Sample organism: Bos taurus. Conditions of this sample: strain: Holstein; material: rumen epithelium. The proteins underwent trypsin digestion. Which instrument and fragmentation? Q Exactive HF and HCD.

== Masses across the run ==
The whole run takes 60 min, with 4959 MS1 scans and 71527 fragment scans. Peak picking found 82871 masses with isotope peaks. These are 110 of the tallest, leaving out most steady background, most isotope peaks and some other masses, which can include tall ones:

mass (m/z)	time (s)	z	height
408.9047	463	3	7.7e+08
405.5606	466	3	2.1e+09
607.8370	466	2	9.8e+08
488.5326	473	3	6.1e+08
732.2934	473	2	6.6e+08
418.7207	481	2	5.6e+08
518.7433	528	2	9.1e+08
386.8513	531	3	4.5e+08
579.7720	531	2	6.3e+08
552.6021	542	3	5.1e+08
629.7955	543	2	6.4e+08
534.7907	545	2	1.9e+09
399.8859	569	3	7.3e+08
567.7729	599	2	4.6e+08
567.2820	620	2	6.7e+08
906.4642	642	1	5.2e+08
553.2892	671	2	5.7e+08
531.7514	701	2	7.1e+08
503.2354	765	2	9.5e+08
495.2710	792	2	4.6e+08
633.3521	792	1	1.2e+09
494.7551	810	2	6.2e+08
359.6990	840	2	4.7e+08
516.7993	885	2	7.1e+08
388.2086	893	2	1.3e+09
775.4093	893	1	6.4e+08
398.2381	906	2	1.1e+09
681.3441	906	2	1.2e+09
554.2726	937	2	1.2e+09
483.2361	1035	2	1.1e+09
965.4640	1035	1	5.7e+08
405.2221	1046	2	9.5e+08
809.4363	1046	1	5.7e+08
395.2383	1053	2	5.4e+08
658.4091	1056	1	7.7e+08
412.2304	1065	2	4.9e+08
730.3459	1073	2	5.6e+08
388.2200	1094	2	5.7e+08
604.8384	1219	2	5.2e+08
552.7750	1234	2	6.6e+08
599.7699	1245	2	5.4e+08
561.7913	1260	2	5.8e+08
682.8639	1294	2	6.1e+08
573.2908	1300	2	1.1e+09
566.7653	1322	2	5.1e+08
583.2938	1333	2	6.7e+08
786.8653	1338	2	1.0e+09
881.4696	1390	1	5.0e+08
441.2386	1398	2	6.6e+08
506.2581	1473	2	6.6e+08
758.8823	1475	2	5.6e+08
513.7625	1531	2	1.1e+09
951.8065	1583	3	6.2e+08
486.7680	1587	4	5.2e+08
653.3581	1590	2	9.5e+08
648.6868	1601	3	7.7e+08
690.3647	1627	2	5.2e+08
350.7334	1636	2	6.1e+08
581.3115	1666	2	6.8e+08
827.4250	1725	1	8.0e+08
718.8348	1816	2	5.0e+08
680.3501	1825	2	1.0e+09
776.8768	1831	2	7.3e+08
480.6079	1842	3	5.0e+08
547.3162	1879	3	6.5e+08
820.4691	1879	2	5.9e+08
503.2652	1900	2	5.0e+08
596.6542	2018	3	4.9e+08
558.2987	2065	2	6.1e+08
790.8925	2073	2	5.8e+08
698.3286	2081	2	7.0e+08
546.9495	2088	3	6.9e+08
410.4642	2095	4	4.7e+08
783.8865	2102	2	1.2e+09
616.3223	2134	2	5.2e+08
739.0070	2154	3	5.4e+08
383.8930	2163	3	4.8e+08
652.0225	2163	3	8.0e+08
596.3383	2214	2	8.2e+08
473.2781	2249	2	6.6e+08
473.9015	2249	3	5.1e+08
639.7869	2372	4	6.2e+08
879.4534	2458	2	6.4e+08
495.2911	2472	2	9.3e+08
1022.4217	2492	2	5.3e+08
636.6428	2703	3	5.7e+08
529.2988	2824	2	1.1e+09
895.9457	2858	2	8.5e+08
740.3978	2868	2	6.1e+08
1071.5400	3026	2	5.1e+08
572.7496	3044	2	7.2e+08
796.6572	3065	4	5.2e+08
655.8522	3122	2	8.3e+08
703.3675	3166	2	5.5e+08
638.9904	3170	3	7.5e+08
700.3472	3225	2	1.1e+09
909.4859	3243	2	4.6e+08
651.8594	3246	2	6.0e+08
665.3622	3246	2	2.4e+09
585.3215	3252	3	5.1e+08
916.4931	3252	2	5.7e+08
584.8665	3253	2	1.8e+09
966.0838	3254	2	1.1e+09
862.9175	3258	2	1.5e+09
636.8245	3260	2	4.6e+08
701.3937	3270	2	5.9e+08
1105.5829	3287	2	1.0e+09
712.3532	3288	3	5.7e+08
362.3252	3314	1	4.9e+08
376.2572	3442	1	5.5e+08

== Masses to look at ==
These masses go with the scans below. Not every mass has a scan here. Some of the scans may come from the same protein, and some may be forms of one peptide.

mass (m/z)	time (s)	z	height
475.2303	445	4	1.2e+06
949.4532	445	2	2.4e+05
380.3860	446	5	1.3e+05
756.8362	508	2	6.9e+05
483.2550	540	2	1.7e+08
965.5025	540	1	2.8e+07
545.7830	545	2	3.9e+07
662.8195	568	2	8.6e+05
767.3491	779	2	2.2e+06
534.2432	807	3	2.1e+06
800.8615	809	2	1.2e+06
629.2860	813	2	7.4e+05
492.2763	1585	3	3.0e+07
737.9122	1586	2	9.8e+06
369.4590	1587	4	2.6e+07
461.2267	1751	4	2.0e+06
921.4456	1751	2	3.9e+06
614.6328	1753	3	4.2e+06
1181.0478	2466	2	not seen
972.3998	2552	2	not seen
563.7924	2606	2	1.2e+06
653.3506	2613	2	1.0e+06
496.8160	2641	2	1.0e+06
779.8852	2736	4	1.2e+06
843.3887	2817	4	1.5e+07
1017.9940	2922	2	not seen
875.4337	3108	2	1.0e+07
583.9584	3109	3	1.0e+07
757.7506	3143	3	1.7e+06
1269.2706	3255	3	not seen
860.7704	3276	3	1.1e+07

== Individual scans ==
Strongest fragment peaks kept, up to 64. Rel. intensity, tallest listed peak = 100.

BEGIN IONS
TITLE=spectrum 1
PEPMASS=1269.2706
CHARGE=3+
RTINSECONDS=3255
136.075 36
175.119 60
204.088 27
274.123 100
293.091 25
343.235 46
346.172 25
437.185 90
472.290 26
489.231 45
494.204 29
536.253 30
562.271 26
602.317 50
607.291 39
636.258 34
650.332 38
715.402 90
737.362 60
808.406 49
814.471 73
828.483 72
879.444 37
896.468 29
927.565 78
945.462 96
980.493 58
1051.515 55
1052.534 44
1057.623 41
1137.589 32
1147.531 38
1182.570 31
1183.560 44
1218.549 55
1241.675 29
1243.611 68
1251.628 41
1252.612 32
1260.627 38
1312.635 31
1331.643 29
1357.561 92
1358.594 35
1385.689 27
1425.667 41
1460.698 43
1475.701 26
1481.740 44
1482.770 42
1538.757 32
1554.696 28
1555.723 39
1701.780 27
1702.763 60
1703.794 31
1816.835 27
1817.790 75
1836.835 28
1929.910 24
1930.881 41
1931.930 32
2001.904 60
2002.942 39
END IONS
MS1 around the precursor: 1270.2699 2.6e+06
Plausible peptides:
  NVASDEFKDMKALVSSMLDNFEIASDPIVSDSGDR selected as M+3 | 0.55
Source protein: Collagen alpha-5(VI) chain (COL6A5, A0A3Q1LXW3), if the peptide is right
Peak annotations: 175.119 (y1); 636.258 (y6); 945.462 (y9); 1147.531 (y11); 1218.549 (y12); 1331.643 (y13); 1460.698 (y14); 1703.794 (y16-H2O); 1836.835 (y17); 1931.930 (y18-H2O)

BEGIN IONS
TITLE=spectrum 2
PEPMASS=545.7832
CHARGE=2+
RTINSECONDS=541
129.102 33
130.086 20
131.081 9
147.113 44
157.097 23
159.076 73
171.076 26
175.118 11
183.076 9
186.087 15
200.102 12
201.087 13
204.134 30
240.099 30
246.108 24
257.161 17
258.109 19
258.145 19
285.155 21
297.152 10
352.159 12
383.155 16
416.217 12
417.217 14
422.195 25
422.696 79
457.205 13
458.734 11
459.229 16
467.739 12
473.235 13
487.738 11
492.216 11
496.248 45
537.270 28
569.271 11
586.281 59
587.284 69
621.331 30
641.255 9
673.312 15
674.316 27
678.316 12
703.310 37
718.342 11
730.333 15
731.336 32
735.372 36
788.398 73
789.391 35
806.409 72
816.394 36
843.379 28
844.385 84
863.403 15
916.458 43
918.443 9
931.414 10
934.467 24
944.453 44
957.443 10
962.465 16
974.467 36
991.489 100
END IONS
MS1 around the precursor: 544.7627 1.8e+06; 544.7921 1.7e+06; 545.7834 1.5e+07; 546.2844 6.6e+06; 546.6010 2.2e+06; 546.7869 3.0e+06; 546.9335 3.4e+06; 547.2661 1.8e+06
Plausible peptides:
  RQAMSELQK | 0.80
Source protein: CBFA2/RUNX1 partner transcriptional co-repressor 3 (CBFA2T3, A0A3Q1LYI7), if the peptide is right
Peak annotations: 129.102 (y1-H2O); 130.086 (y1-NH3); 147.113 (y1); 257.161 (y2-H2O); 258.145 (y2-NH3); 352.159 (b6^2); 458.734 (y8-H2O^2); 459.229 (y8-NH3^2); 467.739 (y8^2); 537.270 (p-NH3^2); 703.310 (b6); 718.342 (y6-NH3); 735.372 (y6); 788.398 (y7-H2O); 789.391 (y7-NH3); 806.409 (y7); 816.394 (b7); 916.458 (y8-H2O); 934.467 (y8); 944.453 (b8)

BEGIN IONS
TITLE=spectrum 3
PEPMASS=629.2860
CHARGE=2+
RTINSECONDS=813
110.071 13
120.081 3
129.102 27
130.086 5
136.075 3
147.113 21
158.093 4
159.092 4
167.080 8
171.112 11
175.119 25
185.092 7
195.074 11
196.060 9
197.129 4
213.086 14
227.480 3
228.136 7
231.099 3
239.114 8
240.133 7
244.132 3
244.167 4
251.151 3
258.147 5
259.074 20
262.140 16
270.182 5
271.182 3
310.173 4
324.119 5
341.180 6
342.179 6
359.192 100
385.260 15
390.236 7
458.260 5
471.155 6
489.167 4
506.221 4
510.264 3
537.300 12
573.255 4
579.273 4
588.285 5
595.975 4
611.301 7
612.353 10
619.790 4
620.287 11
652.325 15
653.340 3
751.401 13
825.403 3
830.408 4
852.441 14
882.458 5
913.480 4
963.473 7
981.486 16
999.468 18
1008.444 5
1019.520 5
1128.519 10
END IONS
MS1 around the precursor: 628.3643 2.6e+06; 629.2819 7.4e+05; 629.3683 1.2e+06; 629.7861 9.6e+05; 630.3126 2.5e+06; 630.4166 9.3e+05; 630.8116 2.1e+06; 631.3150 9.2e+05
Plausible peptides:
  EM[Oxidation]ETVDFKDK | 0.99
Source protein: Serpin B5 (SERPINB5, A0A3Q1NF64)
Peak annotations: 120.081 (F immonium); 129.102 (y1-H2O); 130.086 (y1-NH3); 147.113 (y1); 213.086 (b2-CH4SO); 244.132 (y2-H2O); 259.074 (b2-H2O); 262.140 (y2); 390.236 (y3); 489.167 (b4-H2O); 506.221 (int(DFKD)); 537.300 (y4); 620.287 (p-H2O^2); 652.325 (y5); 751.401 (y6); 852.441 (y7); 963.473 (y8-H2O); 981.486 (y8); 1128.519 (y9)

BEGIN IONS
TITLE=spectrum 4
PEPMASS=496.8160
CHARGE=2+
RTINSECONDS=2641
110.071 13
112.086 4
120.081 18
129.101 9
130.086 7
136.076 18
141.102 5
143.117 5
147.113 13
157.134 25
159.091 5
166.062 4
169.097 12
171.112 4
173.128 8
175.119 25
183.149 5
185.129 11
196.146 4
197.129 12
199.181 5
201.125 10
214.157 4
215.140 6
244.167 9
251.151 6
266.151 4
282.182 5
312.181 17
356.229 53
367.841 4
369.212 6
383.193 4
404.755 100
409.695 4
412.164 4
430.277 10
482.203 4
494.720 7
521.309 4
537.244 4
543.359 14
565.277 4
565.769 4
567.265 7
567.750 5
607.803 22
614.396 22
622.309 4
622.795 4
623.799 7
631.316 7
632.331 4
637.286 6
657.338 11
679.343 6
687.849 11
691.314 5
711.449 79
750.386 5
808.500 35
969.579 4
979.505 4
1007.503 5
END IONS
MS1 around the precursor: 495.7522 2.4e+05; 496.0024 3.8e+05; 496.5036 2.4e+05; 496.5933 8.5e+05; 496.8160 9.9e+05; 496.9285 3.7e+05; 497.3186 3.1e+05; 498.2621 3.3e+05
Plausible peptides:
  ALPPALAALR | 0.99
Source protein: Geranylgeranyl transferase type-2 subunit alpha (RABGGTA, Q5EA80)
Peak annotations: 112.086 (R-NH3 immonium); 141.102 (int(PA-CO)); 157.134 (a2); 169.097 (int(PA)); 175.119 (y1); 185.129 (b2); 266.151 (int(PPA)); 282.182 (b3); 356.229 (y7^2); 404.755 (y8^2); 430.277 (y4); 521.309 (int(PPALAA)); 543.359 (y5); 614.396 (y6); 711.449 (y7); 808.500 (y8)

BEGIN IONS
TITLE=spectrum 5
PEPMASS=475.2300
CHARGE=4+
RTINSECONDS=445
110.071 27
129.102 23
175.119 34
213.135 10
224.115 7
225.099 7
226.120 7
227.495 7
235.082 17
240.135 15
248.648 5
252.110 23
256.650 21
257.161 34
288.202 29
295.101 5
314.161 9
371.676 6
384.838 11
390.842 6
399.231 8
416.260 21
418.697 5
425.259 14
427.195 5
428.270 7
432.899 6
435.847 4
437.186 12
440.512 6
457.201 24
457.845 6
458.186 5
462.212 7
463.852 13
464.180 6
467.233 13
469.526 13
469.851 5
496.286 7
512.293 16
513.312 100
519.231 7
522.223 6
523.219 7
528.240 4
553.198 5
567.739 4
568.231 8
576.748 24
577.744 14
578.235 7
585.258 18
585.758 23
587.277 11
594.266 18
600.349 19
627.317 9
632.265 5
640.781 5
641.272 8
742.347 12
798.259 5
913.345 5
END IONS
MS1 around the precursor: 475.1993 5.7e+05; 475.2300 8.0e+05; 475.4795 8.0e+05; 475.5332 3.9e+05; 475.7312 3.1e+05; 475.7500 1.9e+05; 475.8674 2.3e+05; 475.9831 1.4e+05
Plausible peptides:
  EKKEDSHSNDQSPQIR | 0.90
Source protein: Echinoderm microtubule-associated protein-like 4 (EML4, A0AAA9S0H3)
Peak annotations: 110.071 (H immonium); 175.119 (y1); 225.099 (int(SH)); 226.120 (int(PQ)); 240.135 (b2-H2O); 248.648 (y4-NH3^2); 257.161 (y4^2); 288.202 (y2); 390.842 (b10^3); 399.231 (y3-NH3); 416.260 (y3); 418.697 (b7-H2O^2); 462.212 (b8-H2O^2); 496.286 (y4-NH3); 513.312 (y4); 519.231 (b9-H2O^2); 528.240 (b9^2); 576.748 (b10-H2O^2); 585.758 (b10^2); 600.349 (y5); 640.781 (b11-H2O^2); 641.272 (b11-NH3^2)
Probably mixed in: NHEGDEDDSHIR/3 at m/z 475.20, with 252.110 (b2); 425.259 (y3); 512.293 (y4); 553.198 (b5); 627.317 (y5); 742.347 (y6)

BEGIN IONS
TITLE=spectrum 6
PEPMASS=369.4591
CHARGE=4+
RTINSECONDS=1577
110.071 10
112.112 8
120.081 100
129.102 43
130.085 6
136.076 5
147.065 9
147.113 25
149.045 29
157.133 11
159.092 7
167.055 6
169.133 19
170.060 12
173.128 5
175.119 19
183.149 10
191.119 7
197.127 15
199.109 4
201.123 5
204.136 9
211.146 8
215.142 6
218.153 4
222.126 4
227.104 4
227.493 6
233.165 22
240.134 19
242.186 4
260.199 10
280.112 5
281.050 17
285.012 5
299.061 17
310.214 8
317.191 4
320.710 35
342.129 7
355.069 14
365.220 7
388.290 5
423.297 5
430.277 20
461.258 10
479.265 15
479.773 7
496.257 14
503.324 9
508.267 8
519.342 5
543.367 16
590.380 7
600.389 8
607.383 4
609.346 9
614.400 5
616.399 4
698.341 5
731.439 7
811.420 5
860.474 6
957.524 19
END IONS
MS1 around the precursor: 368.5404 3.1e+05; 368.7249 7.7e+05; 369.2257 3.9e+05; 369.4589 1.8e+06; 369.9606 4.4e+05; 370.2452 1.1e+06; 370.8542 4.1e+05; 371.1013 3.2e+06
Plausible peptides:
  FIEKPEDLDKLK | 0.99
Source protein: Glutathione S-transferase A1 (GSTA1, Q28035)
Peak annotations: 120.081 (F immonium); 129.102 (y1-H2O); 130.085 (y1-NH3); 147.113 (y1); 233.165 (a2); 242.186 (y2-H2O); 260.199 (y2); 342.129 (int(PED)); 388.290 (y3); 479.265 (y8^2); 503.324 (y4); 616.399 (y5); 731.439 (y6); 860.474 (y7); 957.524 (y8)

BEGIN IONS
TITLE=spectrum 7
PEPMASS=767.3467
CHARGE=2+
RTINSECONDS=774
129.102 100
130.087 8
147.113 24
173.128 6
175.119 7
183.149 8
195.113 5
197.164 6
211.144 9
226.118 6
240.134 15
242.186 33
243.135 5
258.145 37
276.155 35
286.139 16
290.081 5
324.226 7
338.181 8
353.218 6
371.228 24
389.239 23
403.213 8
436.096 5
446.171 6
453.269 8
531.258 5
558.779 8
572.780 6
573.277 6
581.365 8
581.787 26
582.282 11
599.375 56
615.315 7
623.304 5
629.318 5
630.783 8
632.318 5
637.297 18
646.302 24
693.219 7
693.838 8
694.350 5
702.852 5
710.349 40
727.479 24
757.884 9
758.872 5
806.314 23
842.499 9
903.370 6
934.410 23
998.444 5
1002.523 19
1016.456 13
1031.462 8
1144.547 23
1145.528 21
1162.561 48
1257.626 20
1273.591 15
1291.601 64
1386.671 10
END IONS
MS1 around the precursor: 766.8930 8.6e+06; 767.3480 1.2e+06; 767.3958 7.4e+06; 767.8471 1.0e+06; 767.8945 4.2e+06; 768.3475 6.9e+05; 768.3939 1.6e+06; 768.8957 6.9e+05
Plausible peptides: no confident match

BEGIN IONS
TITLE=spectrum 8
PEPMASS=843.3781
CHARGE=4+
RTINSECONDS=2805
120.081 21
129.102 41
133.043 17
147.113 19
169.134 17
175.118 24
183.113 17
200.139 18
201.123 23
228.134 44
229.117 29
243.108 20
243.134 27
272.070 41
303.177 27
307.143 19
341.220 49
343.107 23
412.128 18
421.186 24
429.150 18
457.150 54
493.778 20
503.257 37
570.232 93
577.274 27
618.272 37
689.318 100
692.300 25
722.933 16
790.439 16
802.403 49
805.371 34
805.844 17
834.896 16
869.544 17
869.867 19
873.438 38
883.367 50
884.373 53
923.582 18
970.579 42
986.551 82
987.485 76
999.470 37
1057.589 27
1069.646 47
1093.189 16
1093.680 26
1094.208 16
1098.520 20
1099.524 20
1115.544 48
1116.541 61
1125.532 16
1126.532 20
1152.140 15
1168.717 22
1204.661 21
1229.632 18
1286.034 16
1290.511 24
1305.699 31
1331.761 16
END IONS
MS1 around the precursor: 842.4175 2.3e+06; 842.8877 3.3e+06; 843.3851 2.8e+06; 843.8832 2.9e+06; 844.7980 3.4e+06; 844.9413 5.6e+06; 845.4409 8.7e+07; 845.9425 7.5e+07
Plausible peptides:
  INQTDTKPVQMMNMEATFC[Carbamidomethyl]MGHIDGVNC[Carbamidomethyl]K | 0.90
Source protein: Serpin B5 (SERPINB5, A0A3Q1NF64)
Peak annotations: 120.081 (F immonium); 129.102 (y1-H2O); 133.043 (C(cam) immonium); 147.113 (y1); 200.139 (a2); 228.134 (b2); 307.143 (y2); 421.186 (y3); 577.274 (y5); 692.300 (y6); 869.867 (y15^2); 999.470 (y9)

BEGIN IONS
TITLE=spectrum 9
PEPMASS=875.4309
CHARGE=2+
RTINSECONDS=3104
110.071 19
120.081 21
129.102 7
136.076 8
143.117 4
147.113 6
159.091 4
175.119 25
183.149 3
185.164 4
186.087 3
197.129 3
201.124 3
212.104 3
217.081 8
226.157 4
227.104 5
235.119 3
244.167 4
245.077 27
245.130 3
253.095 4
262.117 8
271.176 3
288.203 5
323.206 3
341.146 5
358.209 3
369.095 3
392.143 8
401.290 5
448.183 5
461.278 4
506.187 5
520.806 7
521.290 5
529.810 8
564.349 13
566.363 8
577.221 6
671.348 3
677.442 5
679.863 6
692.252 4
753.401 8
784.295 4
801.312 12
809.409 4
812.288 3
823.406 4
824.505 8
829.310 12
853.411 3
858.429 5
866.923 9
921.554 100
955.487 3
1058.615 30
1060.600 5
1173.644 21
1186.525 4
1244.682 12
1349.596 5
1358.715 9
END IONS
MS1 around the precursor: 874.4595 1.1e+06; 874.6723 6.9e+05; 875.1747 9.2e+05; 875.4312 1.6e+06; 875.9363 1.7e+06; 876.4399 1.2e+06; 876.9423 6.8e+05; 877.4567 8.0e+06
Plausible peptides:
  DEFNADHPFIYIIR | 0.99
Source protein: Serpin B5 (SERPINB5, A0A3Q1NF64)
Peak annotations: 110.071 (H immonium); 120.081 (F immonium); 136.076 (Y immonium); 175.119 (y1); 186.087 (int(NA)); 217.081 (a2); 235.119 (int(HP)); 245.077 (b2); 245.130 (int(PF)); 253.095 (int(DH)); 262.117 (int(FN)); 271.176 (y2-NH3); 288.203 (y2); 358.209 (int(PFI)); 392.143 (b3); 401.290 (y3); 448.183 (int(FNAD)); 461.278 (y7^2); 506.187 (b4); 521.290 (y8-NH3^2); 529.810 (y8^2); 564.349 (y4); 577.221 (b5); 671.348 (y11-NH3^2); 677.442 (y5); 679.863 (y11^2); 692.252 (b6); 753.401 (y12^2); 801.312 (a7); 809.409 (y13-NH3^2); 812.288 (b7-NH3); 824.505 (y6); 829.310 (b7); 866.923 (p-NH3^2); 921.554 (y7); 1058.615 (y8); 1173.644 (y9); 1186.525 (b10); 1244.682 (y10); 1349.596 (b11); 1358.715 (y11)

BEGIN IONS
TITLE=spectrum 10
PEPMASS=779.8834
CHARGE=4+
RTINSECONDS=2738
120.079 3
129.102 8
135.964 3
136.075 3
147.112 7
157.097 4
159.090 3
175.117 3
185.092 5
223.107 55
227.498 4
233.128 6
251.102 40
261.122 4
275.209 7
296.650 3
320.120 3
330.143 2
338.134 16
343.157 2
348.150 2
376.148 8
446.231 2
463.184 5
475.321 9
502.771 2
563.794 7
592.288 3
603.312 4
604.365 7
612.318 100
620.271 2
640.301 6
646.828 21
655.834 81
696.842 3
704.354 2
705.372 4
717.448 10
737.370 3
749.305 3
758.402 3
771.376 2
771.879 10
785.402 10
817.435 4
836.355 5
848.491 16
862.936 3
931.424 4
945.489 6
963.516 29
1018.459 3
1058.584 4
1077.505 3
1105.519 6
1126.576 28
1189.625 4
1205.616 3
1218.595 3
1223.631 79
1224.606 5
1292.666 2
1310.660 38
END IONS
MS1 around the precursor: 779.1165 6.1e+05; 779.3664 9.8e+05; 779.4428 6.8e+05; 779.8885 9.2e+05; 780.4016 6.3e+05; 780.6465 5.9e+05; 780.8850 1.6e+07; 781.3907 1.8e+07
Plausible peptides:
  NRPSHIWLC[Carbamidomethyl]DLPATSLNDQLPQHTFR | 0.90
Source protein: Geranylgeranyl transferase type-2 subunit alpha (RABGGTA, Q5EA80)
Peak annotations: 120.079 (F immonium); 159.090 (W immonium); 175.117 (y1); 296.650 (b5^2); 446.231 (b7^2); 502.771 (b8^2); 592.288 (b5); 640.301 (b10^2); 696.842 (b11^2); 705.372 (b6); 771.879 (b13-H2O^2); 785.402 (y6); 862.936 (y15^2)

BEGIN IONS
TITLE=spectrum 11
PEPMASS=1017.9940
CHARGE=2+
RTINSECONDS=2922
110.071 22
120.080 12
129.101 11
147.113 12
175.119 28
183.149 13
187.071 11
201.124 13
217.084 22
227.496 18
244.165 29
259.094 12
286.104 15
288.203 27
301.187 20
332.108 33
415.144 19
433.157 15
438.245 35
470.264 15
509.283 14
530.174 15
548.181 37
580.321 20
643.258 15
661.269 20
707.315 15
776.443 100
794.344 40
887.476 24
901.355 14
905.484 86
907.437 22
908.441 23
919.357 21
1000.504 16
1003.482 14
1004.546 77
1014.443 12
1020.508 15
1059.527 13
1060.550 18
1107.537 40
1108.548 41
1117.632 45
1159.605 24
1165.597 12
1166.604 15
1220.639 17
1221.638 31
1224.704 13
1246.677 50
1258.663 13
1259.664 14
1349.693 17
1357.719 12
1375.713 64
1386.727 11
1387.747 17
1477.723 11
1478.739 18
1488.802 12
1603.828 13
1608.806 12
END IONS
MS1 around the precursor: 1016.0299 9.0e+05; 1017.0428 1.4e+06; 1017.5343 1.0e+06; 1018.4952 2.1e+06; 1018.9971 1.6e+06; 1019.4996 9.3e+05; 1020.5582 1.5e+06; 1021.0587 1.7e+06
Plausible peptides:
  GELGAEEQLSLISGC[Carbamidomethyl]SDLR selected as M+1 | 0.98
Source protein: Lambda-crystallin homolog (CRYL1, Q8SPX7)
Peak annotations: 175.119 (y1); 187.071 (b2); 288.203 (y2); 707.315 (y6); 794.344 (y7); 907.437 (y8); 908.441 (y8+i); 1003.482 (y9-NH3); 1020.508 (y9); 1107.537 (y10); 1108.548 (y10+i); 1220.639 (y11); 1221.638 (y11+i); 1477.723 (y13)

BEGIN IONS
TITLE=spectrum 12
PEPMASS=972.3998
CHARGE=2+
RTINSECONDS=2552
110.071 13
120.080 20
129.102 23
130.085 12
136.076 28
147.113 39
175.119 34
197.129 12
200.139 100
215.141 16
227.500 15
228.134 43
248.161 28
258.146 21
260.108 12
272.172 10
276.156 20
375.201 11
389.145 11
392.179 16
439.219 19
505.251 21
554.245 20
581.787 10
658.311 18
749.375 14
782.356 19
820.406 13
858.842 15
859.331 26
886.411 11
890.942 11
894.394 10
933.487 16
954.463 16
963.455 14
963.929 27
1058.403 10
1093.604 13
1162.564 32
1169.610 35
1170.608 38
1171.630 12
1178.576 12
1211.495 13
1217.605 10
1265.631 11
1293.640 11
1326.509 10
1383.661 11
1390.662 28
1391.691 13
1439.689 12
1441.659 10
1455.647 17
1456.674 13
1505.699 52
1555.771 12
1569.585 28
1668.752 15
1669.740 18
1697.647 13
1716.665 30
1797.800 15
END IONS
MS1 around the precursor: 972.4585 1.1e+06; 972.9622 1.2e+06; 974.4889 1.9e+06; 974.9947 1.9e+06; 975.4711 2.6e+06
Plausible peptides:
  NIFNEDTSDFSGMSETK, carrying a sodium ion in place of a proton (+21.982 Da) at an undetermined site | 0.40
Source protein: Serpin B5 (SERPINB5, A0A3Q1NF64), if the peptide is right
Peak annotations: 120.080 (F immonium); 129.102 (y1-H2O); 130.085 (y1-NH3); 147.113 (y1); 200.139 (a2); 228.134 (b2); 248.161 (y2); 375.201 (b3); 858.842 (y15^2); 886.411 (y8); 1058.403 (b9); 1326.509 (y12); 1569.585 (y14); 1716.665 (y15)

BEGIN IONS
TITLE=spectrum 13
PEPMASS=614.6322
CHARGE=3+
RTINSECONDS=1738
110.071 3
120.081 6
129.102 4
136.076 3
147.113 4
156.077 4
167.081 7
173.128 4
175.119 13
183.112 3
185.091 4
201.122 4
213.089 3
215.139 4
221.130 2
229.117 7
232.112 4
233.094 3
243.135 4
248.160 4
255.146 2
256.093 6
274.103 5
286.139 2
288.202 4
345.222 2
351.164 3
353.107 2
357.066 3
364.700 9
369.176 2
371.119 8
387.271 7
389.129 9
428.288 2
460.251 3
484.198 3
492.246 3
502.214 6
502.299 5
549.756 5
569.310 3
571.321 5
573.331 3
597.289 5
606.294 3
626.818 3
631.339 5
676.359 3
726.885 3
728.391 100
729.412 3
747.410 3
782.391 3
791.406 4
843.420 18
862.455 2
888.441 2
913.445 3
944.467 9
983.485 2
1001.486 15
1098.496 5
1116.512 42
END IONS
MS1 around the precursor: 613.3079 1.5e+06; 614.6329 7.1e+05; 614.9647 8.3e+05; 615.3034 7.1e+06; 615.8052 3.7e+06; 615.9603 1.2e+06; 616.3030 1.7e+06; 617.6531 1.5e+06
Plausible peptides:
  EMETVDFKDKLEETK | 0.90
Source protein: Serpin B5 (SERPINB5, A0A3Q1NF64)
Peak annotations: 120.081 (F immonium); 129.102 (y1-H2O); 147.113 (y1); 233.094 (a2); 248.160 (y2); 569.310 (y9^2); 626.818 (y10^2); 676.359 (y11^2); 726.885 (y12^2); 729.412 (y6-H2O); 782.391 (y13-H2O^2); 791.406 (y13^2); 862.455 (y7)

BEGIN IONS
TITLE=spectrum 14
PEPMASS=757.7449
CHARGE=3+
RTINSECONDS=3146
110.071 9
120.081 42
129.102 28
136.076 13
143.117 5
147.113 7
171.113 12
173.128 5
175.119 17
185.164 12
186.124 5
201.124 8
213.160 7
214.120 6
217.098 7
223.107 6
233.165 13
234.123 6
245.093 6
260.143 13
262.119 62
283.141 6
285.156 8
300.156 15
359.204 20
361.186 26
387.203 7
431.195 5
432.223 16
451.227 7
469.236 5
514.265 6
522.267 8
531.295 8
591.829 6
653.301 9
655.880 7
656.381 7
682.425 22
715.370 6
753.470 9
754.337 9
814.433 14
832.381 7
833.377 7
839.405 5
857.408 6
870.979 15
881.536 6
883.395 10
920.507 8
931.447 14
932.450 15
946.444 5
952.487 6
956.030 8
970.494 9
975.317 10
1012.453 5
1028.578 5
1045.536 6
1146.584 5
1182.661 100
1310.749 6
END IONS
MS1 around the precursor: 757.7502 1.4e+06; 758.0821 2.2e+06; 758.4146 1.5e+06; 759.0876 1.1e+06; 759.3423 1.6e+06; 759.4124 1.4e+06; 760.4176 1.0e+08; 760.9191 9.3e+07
Plausible peptides:
  FNVAVIGEMKPGFQAPIIPSR | 0.99
Source protein: Solute carrier family 26 member 3 (SLC26A3, F1N207)
Peak annotations: 120.081 (F immonium); 143.117 (int(VA-CO)); 171.113 (int(VA)); 175.119 (y1); 185.164 (int(VI-CO)); 186.124 (int(NV-CO)); 213.160 (int(VI)); 214.120 (int(NV)); 234.123 (a2); 245.093 (b2-NH3); 260.143 (int(MK)); 262.119 (b2); 285.156 (int(NVA)); 300.156 (int(IGE)); 359.204 (y3); 361.186 (b3); 431.195 (int(IGEM)); 432.223 (b4); 514.265 (b5-NH3); 531.295 (b5); 591.829 (y11^2); 655.880 (y12^2); 656.381 (y12^2+i); 682.425 (y6); 753.470 (y7); 814.433 (y15^2); 870.979 (y16^2); 920.507 (y17^2); 956.030 (y18^2); 1028.578 (y9); 1182.661 (y11); 1310.749 (y12)

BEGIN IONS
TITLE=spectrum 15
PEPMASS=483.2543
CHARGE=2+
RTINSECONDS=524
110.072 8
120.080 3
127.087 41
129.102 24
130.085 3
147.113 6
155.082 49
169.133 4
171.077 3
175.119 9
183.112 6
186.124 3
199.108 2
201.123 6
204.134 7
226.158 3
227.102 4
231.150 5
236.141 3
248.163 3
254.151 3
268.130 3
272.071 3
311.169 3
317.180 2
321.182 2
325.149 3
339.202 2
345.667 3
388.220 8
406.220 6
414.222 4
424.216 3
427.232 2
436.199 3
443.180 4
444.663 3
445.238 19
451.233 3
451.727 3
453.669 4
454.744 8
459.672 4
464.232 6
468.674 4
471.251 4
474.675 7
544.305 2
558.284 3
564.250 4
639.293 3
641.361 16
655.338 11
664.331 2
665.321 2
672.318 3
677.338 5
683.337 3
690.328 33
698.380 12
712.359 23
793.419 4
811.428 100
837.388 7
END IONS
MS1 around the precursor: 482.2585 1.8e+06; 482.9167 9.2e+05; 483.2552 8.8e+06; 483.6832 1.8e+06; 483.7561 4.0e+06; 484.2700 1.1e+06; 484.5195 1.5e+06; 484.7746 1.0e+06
Plausible peptides:
  KFPESETK | 0.90
Source protein: Serpin B5 (SERPINB5, A0A3Q1NF64)
Peak annotations: 120.080 (F immonium); 129.102 (y1-H2O); 130.085 (y1-NH3); 147.113 (y1); 248.163 (y2); 345.667 (y6^2); 464.232 (y4); 672.318 (y6-H2O); 690.328 (y6); 837.388 (y7)

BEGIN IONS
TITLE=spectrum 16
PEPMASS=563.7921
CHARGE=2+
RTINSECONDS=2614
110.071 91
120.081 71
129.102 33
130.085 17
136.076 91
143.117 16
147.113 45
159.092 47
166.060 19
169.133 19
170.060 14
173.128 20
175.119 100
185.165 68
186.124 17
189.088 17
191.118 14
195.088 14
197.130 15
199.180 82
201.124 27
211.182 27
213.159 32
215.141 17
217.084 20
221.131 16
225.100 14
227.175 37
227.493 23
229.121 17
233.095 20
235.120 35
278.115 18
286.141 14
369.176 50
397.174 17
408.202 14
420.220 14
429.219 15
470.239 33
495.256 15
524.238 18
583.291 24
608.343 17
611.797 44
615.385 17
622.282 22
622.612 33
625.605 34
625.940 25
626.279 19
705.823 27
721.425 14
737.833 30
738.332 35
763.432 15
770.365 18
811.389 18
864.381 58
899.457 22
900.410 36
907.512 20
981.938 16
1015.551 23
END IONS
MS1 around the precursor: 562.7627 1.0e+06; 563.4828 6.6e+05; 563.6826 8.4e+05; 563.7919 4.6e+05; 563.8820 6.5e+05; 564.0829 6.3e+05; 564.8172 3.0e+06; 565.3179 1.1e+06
Plausible peptides:
  IITFQDFDK | 0.90
Source protein: Collagen alpha-5(VI) chain (COL6A5, A0A3Q1LXW3)
Peak annotations: 120.081 (F immonium); 129.102 (y1-H2O); 130.085 (y1-NH3); 147.113 (y1); 199.180 (a2); 227.175 (b2); 524.238 (y4); 900.410 (y7)

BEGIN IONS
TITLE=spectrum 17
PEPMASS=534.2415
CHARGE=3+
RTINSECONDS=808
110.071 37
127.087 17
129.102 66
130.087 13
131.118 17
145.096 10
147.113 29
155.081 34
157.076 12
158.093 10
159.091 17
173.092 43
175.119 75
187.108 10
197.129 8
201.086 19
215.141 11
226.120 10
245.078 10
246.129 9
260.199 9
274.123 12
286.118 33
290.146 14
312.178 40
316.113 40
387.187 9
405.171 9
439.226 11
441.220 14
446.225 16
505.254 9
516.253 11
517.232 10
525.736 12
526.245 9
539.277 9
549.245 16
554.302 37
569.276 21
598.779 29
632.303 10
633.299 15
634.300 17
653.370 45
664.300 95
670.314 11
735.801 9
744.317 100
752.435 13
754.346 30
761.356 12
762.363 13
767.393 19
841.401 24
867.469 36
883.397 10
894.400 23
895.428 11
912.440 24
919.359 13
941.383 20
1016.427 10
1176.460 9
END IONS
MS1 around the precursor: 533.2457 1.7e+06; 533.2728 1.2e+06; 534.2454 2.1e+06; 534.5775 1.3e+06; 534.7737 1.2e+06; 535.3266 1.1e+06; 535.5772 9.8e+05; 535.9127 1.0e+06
Plausible peptides:
  LC[Carbamidomethyl]MVRPC[Carbamidomethyl]DQEHR | 0.99
Source protein: CCN family member 3 (CCN3, F6QFT2)
Peak annotations: 110.071 (H immonium); 158.093 (y1-NH3); 175.119 (y1); 246.129 (a2); 274.123 (b2); 312.178 (y2); 441.220 (y3); 549.245 (y8^2); 569.276 (y4); 598.779 (y9^2); 664.300 (y10^2); 735.801 (y11-NH3^2); 744.317 (y11^2); 941.383 (y7)

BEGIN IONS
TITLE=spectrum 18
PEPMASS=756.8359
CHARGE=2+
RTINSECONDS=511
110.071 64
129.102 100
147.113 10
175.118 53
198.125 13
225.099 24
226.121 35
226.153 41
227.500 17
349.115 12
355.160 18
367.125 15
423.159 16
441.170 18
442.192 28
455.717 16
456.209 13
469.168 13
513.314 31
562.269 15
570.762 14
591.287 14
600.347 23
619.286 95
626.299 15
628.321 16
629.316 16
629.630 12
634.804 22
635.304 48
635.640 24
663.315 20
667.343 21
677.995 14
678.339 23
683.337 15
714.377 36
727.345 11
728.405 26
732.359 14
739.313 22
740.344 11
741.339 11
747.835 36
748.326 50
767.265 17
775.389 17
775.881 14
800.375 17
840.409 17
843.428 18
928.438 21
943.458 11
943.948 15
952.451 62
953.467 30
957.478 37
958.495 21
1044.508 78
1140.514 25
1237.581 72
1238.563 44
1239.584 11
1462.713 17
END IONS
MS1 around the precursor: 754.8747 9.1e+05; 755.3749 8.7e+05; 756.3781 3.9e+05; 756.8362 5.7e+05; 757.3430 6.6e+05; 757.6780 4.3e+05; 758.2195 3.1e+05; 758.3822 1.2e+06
Against scan 5, this peptide measures about 385.23 Da lighter. Recurring here: scan 5's y1, y4 and y5.
Plausible peptides:
  EDSHSNDQSPQIR | 0.99
Source protein: Echinoderm microtubule-associated protein-like 4 (EML4, A0AAA9S0H3)
Peak annotations: 110.071 (H immonium); 175.118 (y1); 441.170 (a4); 469.168 (b4); 513.314 (y4); 591.287 (y10^2); 600.347 (y5); 634.804 (y11^2); 728.405 (y6); 747.835 (p-H2O^2); 748.326 (p-NH3^2); 767.265 (b7-H2O); 843.428 (y7); 957.478 (y8); 1044.508 (y9)

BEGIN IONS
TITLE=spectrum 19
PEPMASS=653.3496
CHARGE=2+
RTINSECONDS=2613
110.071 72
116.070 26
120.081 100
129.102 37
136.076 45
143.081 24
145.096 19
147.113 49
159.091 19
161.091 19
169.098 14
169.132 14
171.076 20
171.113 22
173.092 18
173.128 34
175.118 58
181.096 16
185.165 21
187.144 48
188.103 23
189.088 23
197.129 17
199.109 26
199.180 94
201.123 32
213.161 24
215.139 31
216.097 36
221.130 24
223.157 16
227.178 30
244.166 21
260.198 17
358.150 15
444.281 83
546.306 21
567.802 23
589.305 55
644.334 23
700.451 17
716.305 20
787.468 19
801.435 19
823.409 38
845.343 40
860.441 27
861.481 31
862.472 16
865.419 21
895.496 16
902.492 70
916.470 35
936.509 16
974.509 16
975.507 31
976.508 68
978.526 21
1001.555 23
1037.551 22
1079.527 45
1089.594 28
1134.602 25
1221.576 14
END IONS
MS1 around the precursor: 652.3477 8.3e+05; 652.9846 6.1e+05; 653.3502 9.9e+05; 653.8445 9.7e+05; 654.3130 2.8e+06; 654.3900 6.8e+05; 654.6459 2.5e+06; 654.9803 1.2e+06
Plausible peptides:
  LIYDDEIPSLK | 0.99
Source protein: Exosome complex exonuclease RRP44 (DIS3, F1N1R4)
Peak annotations: 129.102 (y1-H2O); 136.076 (Y immonium); 147.113 (y1); 199.180 (a2); 227.178 (b2); 260.198 (y2); 444.281 (y4); 644.334 (p-H2O^2); 801.435 (y7); 916.470 (y8); 1079.527 (y9)
Probably mixed in: TAPTLPHPLC[Carbamidomethyl]SL/2 at m/z 653.84, with 173.092 (b2); 589.305 (y5); 823.409 (y7); 1037.551 (y9); 1134.602 (y10)

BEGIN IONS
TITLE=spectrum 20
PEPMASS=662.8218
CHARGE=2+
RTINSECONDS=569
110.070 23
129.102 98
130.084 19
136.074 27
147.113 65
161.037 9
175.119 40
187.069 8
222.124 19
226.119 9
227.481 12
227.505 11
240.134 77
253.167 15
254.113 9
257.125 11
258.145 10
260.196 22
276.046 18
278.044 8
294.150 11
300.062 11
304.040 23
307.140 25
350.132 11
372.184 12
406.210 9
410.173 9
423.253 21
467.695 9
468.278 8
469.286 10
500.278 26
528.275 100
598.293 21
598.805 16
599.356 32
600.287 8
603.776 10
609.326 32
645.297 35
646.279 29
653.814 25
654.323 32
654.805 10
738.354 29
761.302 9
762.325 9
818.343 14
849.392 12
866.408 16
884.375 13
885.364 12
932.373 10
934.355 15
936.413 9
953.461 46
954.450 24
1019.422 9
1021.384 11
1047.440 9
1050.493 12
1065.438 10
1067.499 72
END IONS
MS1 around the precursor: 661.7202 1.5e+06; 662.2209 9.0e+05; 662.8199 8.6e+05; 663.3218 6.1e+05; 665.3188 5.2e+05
Plausible peptides:
  EKNSQEGEYIK | 0.99
Source protein: Echinoderm microtubule-associated protein-like 4 (EML4, A0AAA9S0H3)
Peak annotations: 129.102 (y1-H2O); 130.084 (y1-NH3); 136.074 (Y immonium); 147.113 (y1); 187.069 (int(EG)); 240.134 (b2-H2O); 258.145 (b2); 260.196 (y2); 350.132 (int(GEY)); 372.184 (b3); 423.253 (y3); 598.293 (y10^2); 609.326 (y5); 653.814 (p-H2O^2); 738.354 (y6); 849.392 (y7-NH3); 884.375 (b8-H2O); 885.364 (b8-NH3); 936.413 (y8-NH3); 953.461 (y8); 1047.440 (b9-H2O); 1050.493 (y9-NH3); 1065.438 (b9); 1067.499 (y9)

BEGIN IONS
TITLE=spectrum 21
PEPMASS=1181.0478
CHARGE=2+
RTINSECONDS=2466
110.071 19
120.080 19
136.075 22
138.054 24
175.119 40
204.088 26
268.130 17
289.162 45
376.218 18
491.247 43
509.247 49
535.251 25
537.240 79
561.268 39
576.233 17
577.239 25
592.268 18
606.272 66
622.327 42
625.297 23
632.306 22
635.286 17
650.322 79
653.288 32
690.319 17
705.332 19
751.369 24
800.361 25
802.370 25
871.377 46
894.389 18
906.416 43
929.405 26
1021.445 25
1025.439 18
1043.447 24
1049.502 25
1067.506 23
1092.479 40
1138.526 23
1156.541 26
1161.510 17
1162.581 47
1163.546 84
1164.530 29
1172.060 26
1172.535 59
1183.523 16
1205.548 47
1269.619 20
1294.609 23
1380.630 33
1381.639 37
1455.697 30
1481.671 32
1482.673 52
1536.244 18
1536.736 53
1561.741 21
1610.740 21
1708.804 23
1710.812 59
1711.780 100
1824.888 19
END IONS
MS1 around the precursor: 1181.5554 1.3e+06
Plausible peptides:
  ELTDGHFENILADNSVN[Deamidated]DQTK | 0.99
Source protein: Serpin B5 (SERPINB5, A0A3Q1NF64)
Peak annotations: 110.071 (H immonium); 120.080 (F immonium); 376.218 (y3); 491.247 (y4); 606.272 (y5); 625.297 (a6); 635.286 (b6-H2O); 653.288 (b6); 705.332 (y6); 800.361 (b7); 906.416 (y8); 929.405 (b8); 1021.445 (y9); 1025.439 (b9-H2O); 1043.447 (b9); 1092.479 (y10); 1138.526 (b10-H2O); 1156.541 (b10); 1172.060 (p-H2O^2); 1172.535 (p-NH3^2); 1205.548 (y11); 1269.619 (b11); 1455.697 (b13); 1561.741 (y14); 1708.804 (y15)

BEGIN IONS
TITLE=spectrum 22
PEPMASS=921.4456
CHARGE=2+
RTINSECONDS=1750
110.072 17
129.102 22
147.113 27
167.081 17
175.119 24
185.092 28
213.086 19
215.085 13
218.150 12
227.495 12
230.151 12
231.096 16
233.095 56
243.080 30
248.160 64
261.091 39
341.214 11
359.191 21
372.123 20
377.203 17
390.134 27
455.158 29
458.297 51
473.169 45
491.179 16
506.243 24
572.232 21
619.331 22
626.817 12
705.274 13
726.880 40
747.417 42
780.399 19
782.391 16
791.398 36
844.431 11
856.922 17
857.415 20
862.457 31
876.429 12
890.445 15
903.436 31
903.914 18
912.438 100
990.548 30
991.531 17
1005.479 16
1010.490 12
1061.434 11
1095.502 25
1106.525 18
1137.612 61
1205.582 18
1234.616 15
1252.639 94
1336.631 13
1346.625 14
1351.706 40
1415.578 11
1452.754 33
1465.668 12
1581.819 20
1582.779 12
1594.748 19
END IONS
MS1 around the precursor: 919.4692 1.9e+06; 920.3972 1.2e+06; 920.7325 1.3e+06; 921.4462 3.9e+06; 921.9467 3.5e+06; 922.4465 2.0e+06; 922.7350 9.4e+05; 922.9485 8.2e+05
The same neutral mass as scan 13, at another charge and at about the same time. Recurring here: that scan's y1, y2, y7, y10^2, y12^2 and y13^2.
Plausible peptides:
  EMETVDFKDKLEETK | 0.99
Source protein: Serpin B5 (SERPINB5, A0A3Q1NF64)
Peak annotations: 129.102 (y1-H2O); 147.113 (y1); 213.086 (int(ET-H2O)); 230.151 (y2-H2O); 231.096 (int(ET)); 233.095 (a2); 243.080 (b2-H2O); 248.160 (y2); 261.091 (b2); 359.191 (y3-H2O); 372.123 (b3-H2O); 377.203 (y3); 390.134 (b3); 473.169 (b4-H2O); 491.179 (b4); 506.243 (y4); 572.232 (b5-H2O); 619.331 (y5); 626.817 (y10^2); 705.274 (b6); 726.880 (y12^2); 747.417 (y6); 782.391 (y13-H2O^2); 791.398 (y13^2); 844.431 (y7-H2O); 856.922 (y14^2); 862.457 (y7); 912.438 (p-H2O^2); 990.548 (y8); 1137.612 (y9); 1234.616 (y10-H2O); 1252.639 (y10); 1336.631 (b11); 1351.706 (y11); 1452.754 (y12); 1465.668 (b12); 1581.819 (y13); 1594.748 (b13)

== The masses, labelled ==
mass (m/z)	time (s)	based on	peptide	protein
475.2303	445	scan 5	EKKEDSHSNDQSPQIR	EML4
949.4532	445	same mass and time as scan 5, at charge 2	EKKEDSHSNDQSPQIR	EML4
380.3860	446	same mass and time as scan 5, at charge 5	EKKEDSHSNDQSPQIR	EML4
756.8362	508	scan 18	EDSHSNDQSPQIR	EML4
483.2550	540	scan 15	KFPESETK	SERPINB5
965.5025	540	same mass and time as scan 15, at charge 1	KFPESETK	SERPINB5
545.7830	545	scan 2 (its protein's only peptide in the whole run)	RQAMSELQK (uncertain)	CBFA2T3, if the peptide is right (rests on one peptide)
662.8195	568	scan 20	EKNSQEGEYIK	EML4
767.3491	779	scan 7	no label	-
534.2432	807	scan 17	LC[Carbamidomethyl]MVRPC[Carbamidomethyl]DQEHR	CCN3
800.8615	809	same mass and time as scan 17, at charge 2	LC[Carbamidomethyl]MVRPC[Carbamidomethyl]DQEHR	CCN3
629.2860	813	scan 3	EM[Oxidation]ETVDFKDK	SERPINB5
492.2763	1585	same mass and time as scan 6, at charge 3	FIEKPEDLDKLK	GSTA1
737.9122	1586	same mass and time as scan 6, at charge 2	FIEKPEDLDKLK	GSTA1
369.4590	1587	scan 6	FIEKPEDLDKLK	GSTA1
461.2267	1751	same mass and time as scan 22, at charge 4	EMETVDFKDKLEETK	SERPINB5
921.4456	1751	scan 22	EMETVDFKDKLEETK	SERPINB5
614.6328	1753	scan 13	EMETVDFKDKLEETK	SERPINB5
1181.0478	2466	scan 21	ELTDGHFENILADNSVN[Deamidated]DQTK	SERPINB5
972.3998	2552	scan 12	NIFNEDTSDFSGMSETK with a sodium ion in place of a proton (+21.982 Da); the site is not settled (only a guess)	SERPINB5, if the peptide is right
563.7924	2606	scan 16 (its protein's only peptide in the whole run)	IITFQDFDK	COL6A5 (rests on one peptide)
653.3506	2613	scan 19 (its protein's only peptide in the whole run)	LIYDDEIPSLK	DIS3 (rests on one peptide)
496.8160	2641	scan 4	ALPPALAALR	RABGGTA
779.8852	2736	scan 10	NRPSHIWLC[Carbamidomethyl]DLPATSLNDQLPQHTFR	RABGGTA
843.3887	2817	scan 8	INQTDTKPVQMMNMEATFC[Carbamidomethyl]MGHIDGVNC[Carbamidomethyl]K	SERPINB5
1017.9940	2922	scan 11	GELGAEEQLSLISGC[Carbamidomethyl]SDLR selected as M+1	CRYL1
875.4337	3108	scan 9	DEFNADHPFIYIIR	SERPINB5
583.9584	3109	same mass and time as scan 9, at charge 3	DEFNADHPFIYIIR	SERPINB5
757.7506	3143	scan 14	FNVAVIGEMKPGFQAPIIPSR	SLC26A3
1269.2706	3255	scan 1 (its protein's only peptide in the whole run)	NVASDEFKDMKALVSSMLDNFEIASDPIVSDSGDR selected as M+3 (uncertain)	COL6A5, if the peptide is right (rests on one peptide)
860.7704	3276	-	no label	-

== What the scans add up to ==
- Scans 3, 8, 9, 13, 15, 21 and 22: 6 peptides of Serpin B5 (SERPINB5, A0A3Q1NF64). These scans cover residues 159-173, 182-202, 218-225, 231-259 and 390-403 of its 419 residues. Scan 12 may belong here too.
- Scans 4 and 10: 2 peptides of Geranylgeranyl transferase type-2 subunit alpha (RABGGTA, Q5EA80). These scans cover residues 294-319 and 477-486 of its 567 residues.
- Scans 5, 18 and 20: 3 peptides of Echinoderm microtubule-associated protein-like 4 (EML4, A0AAA9S0H3). These scans cover residues 144-159 and 246-256 of its 1009 residues.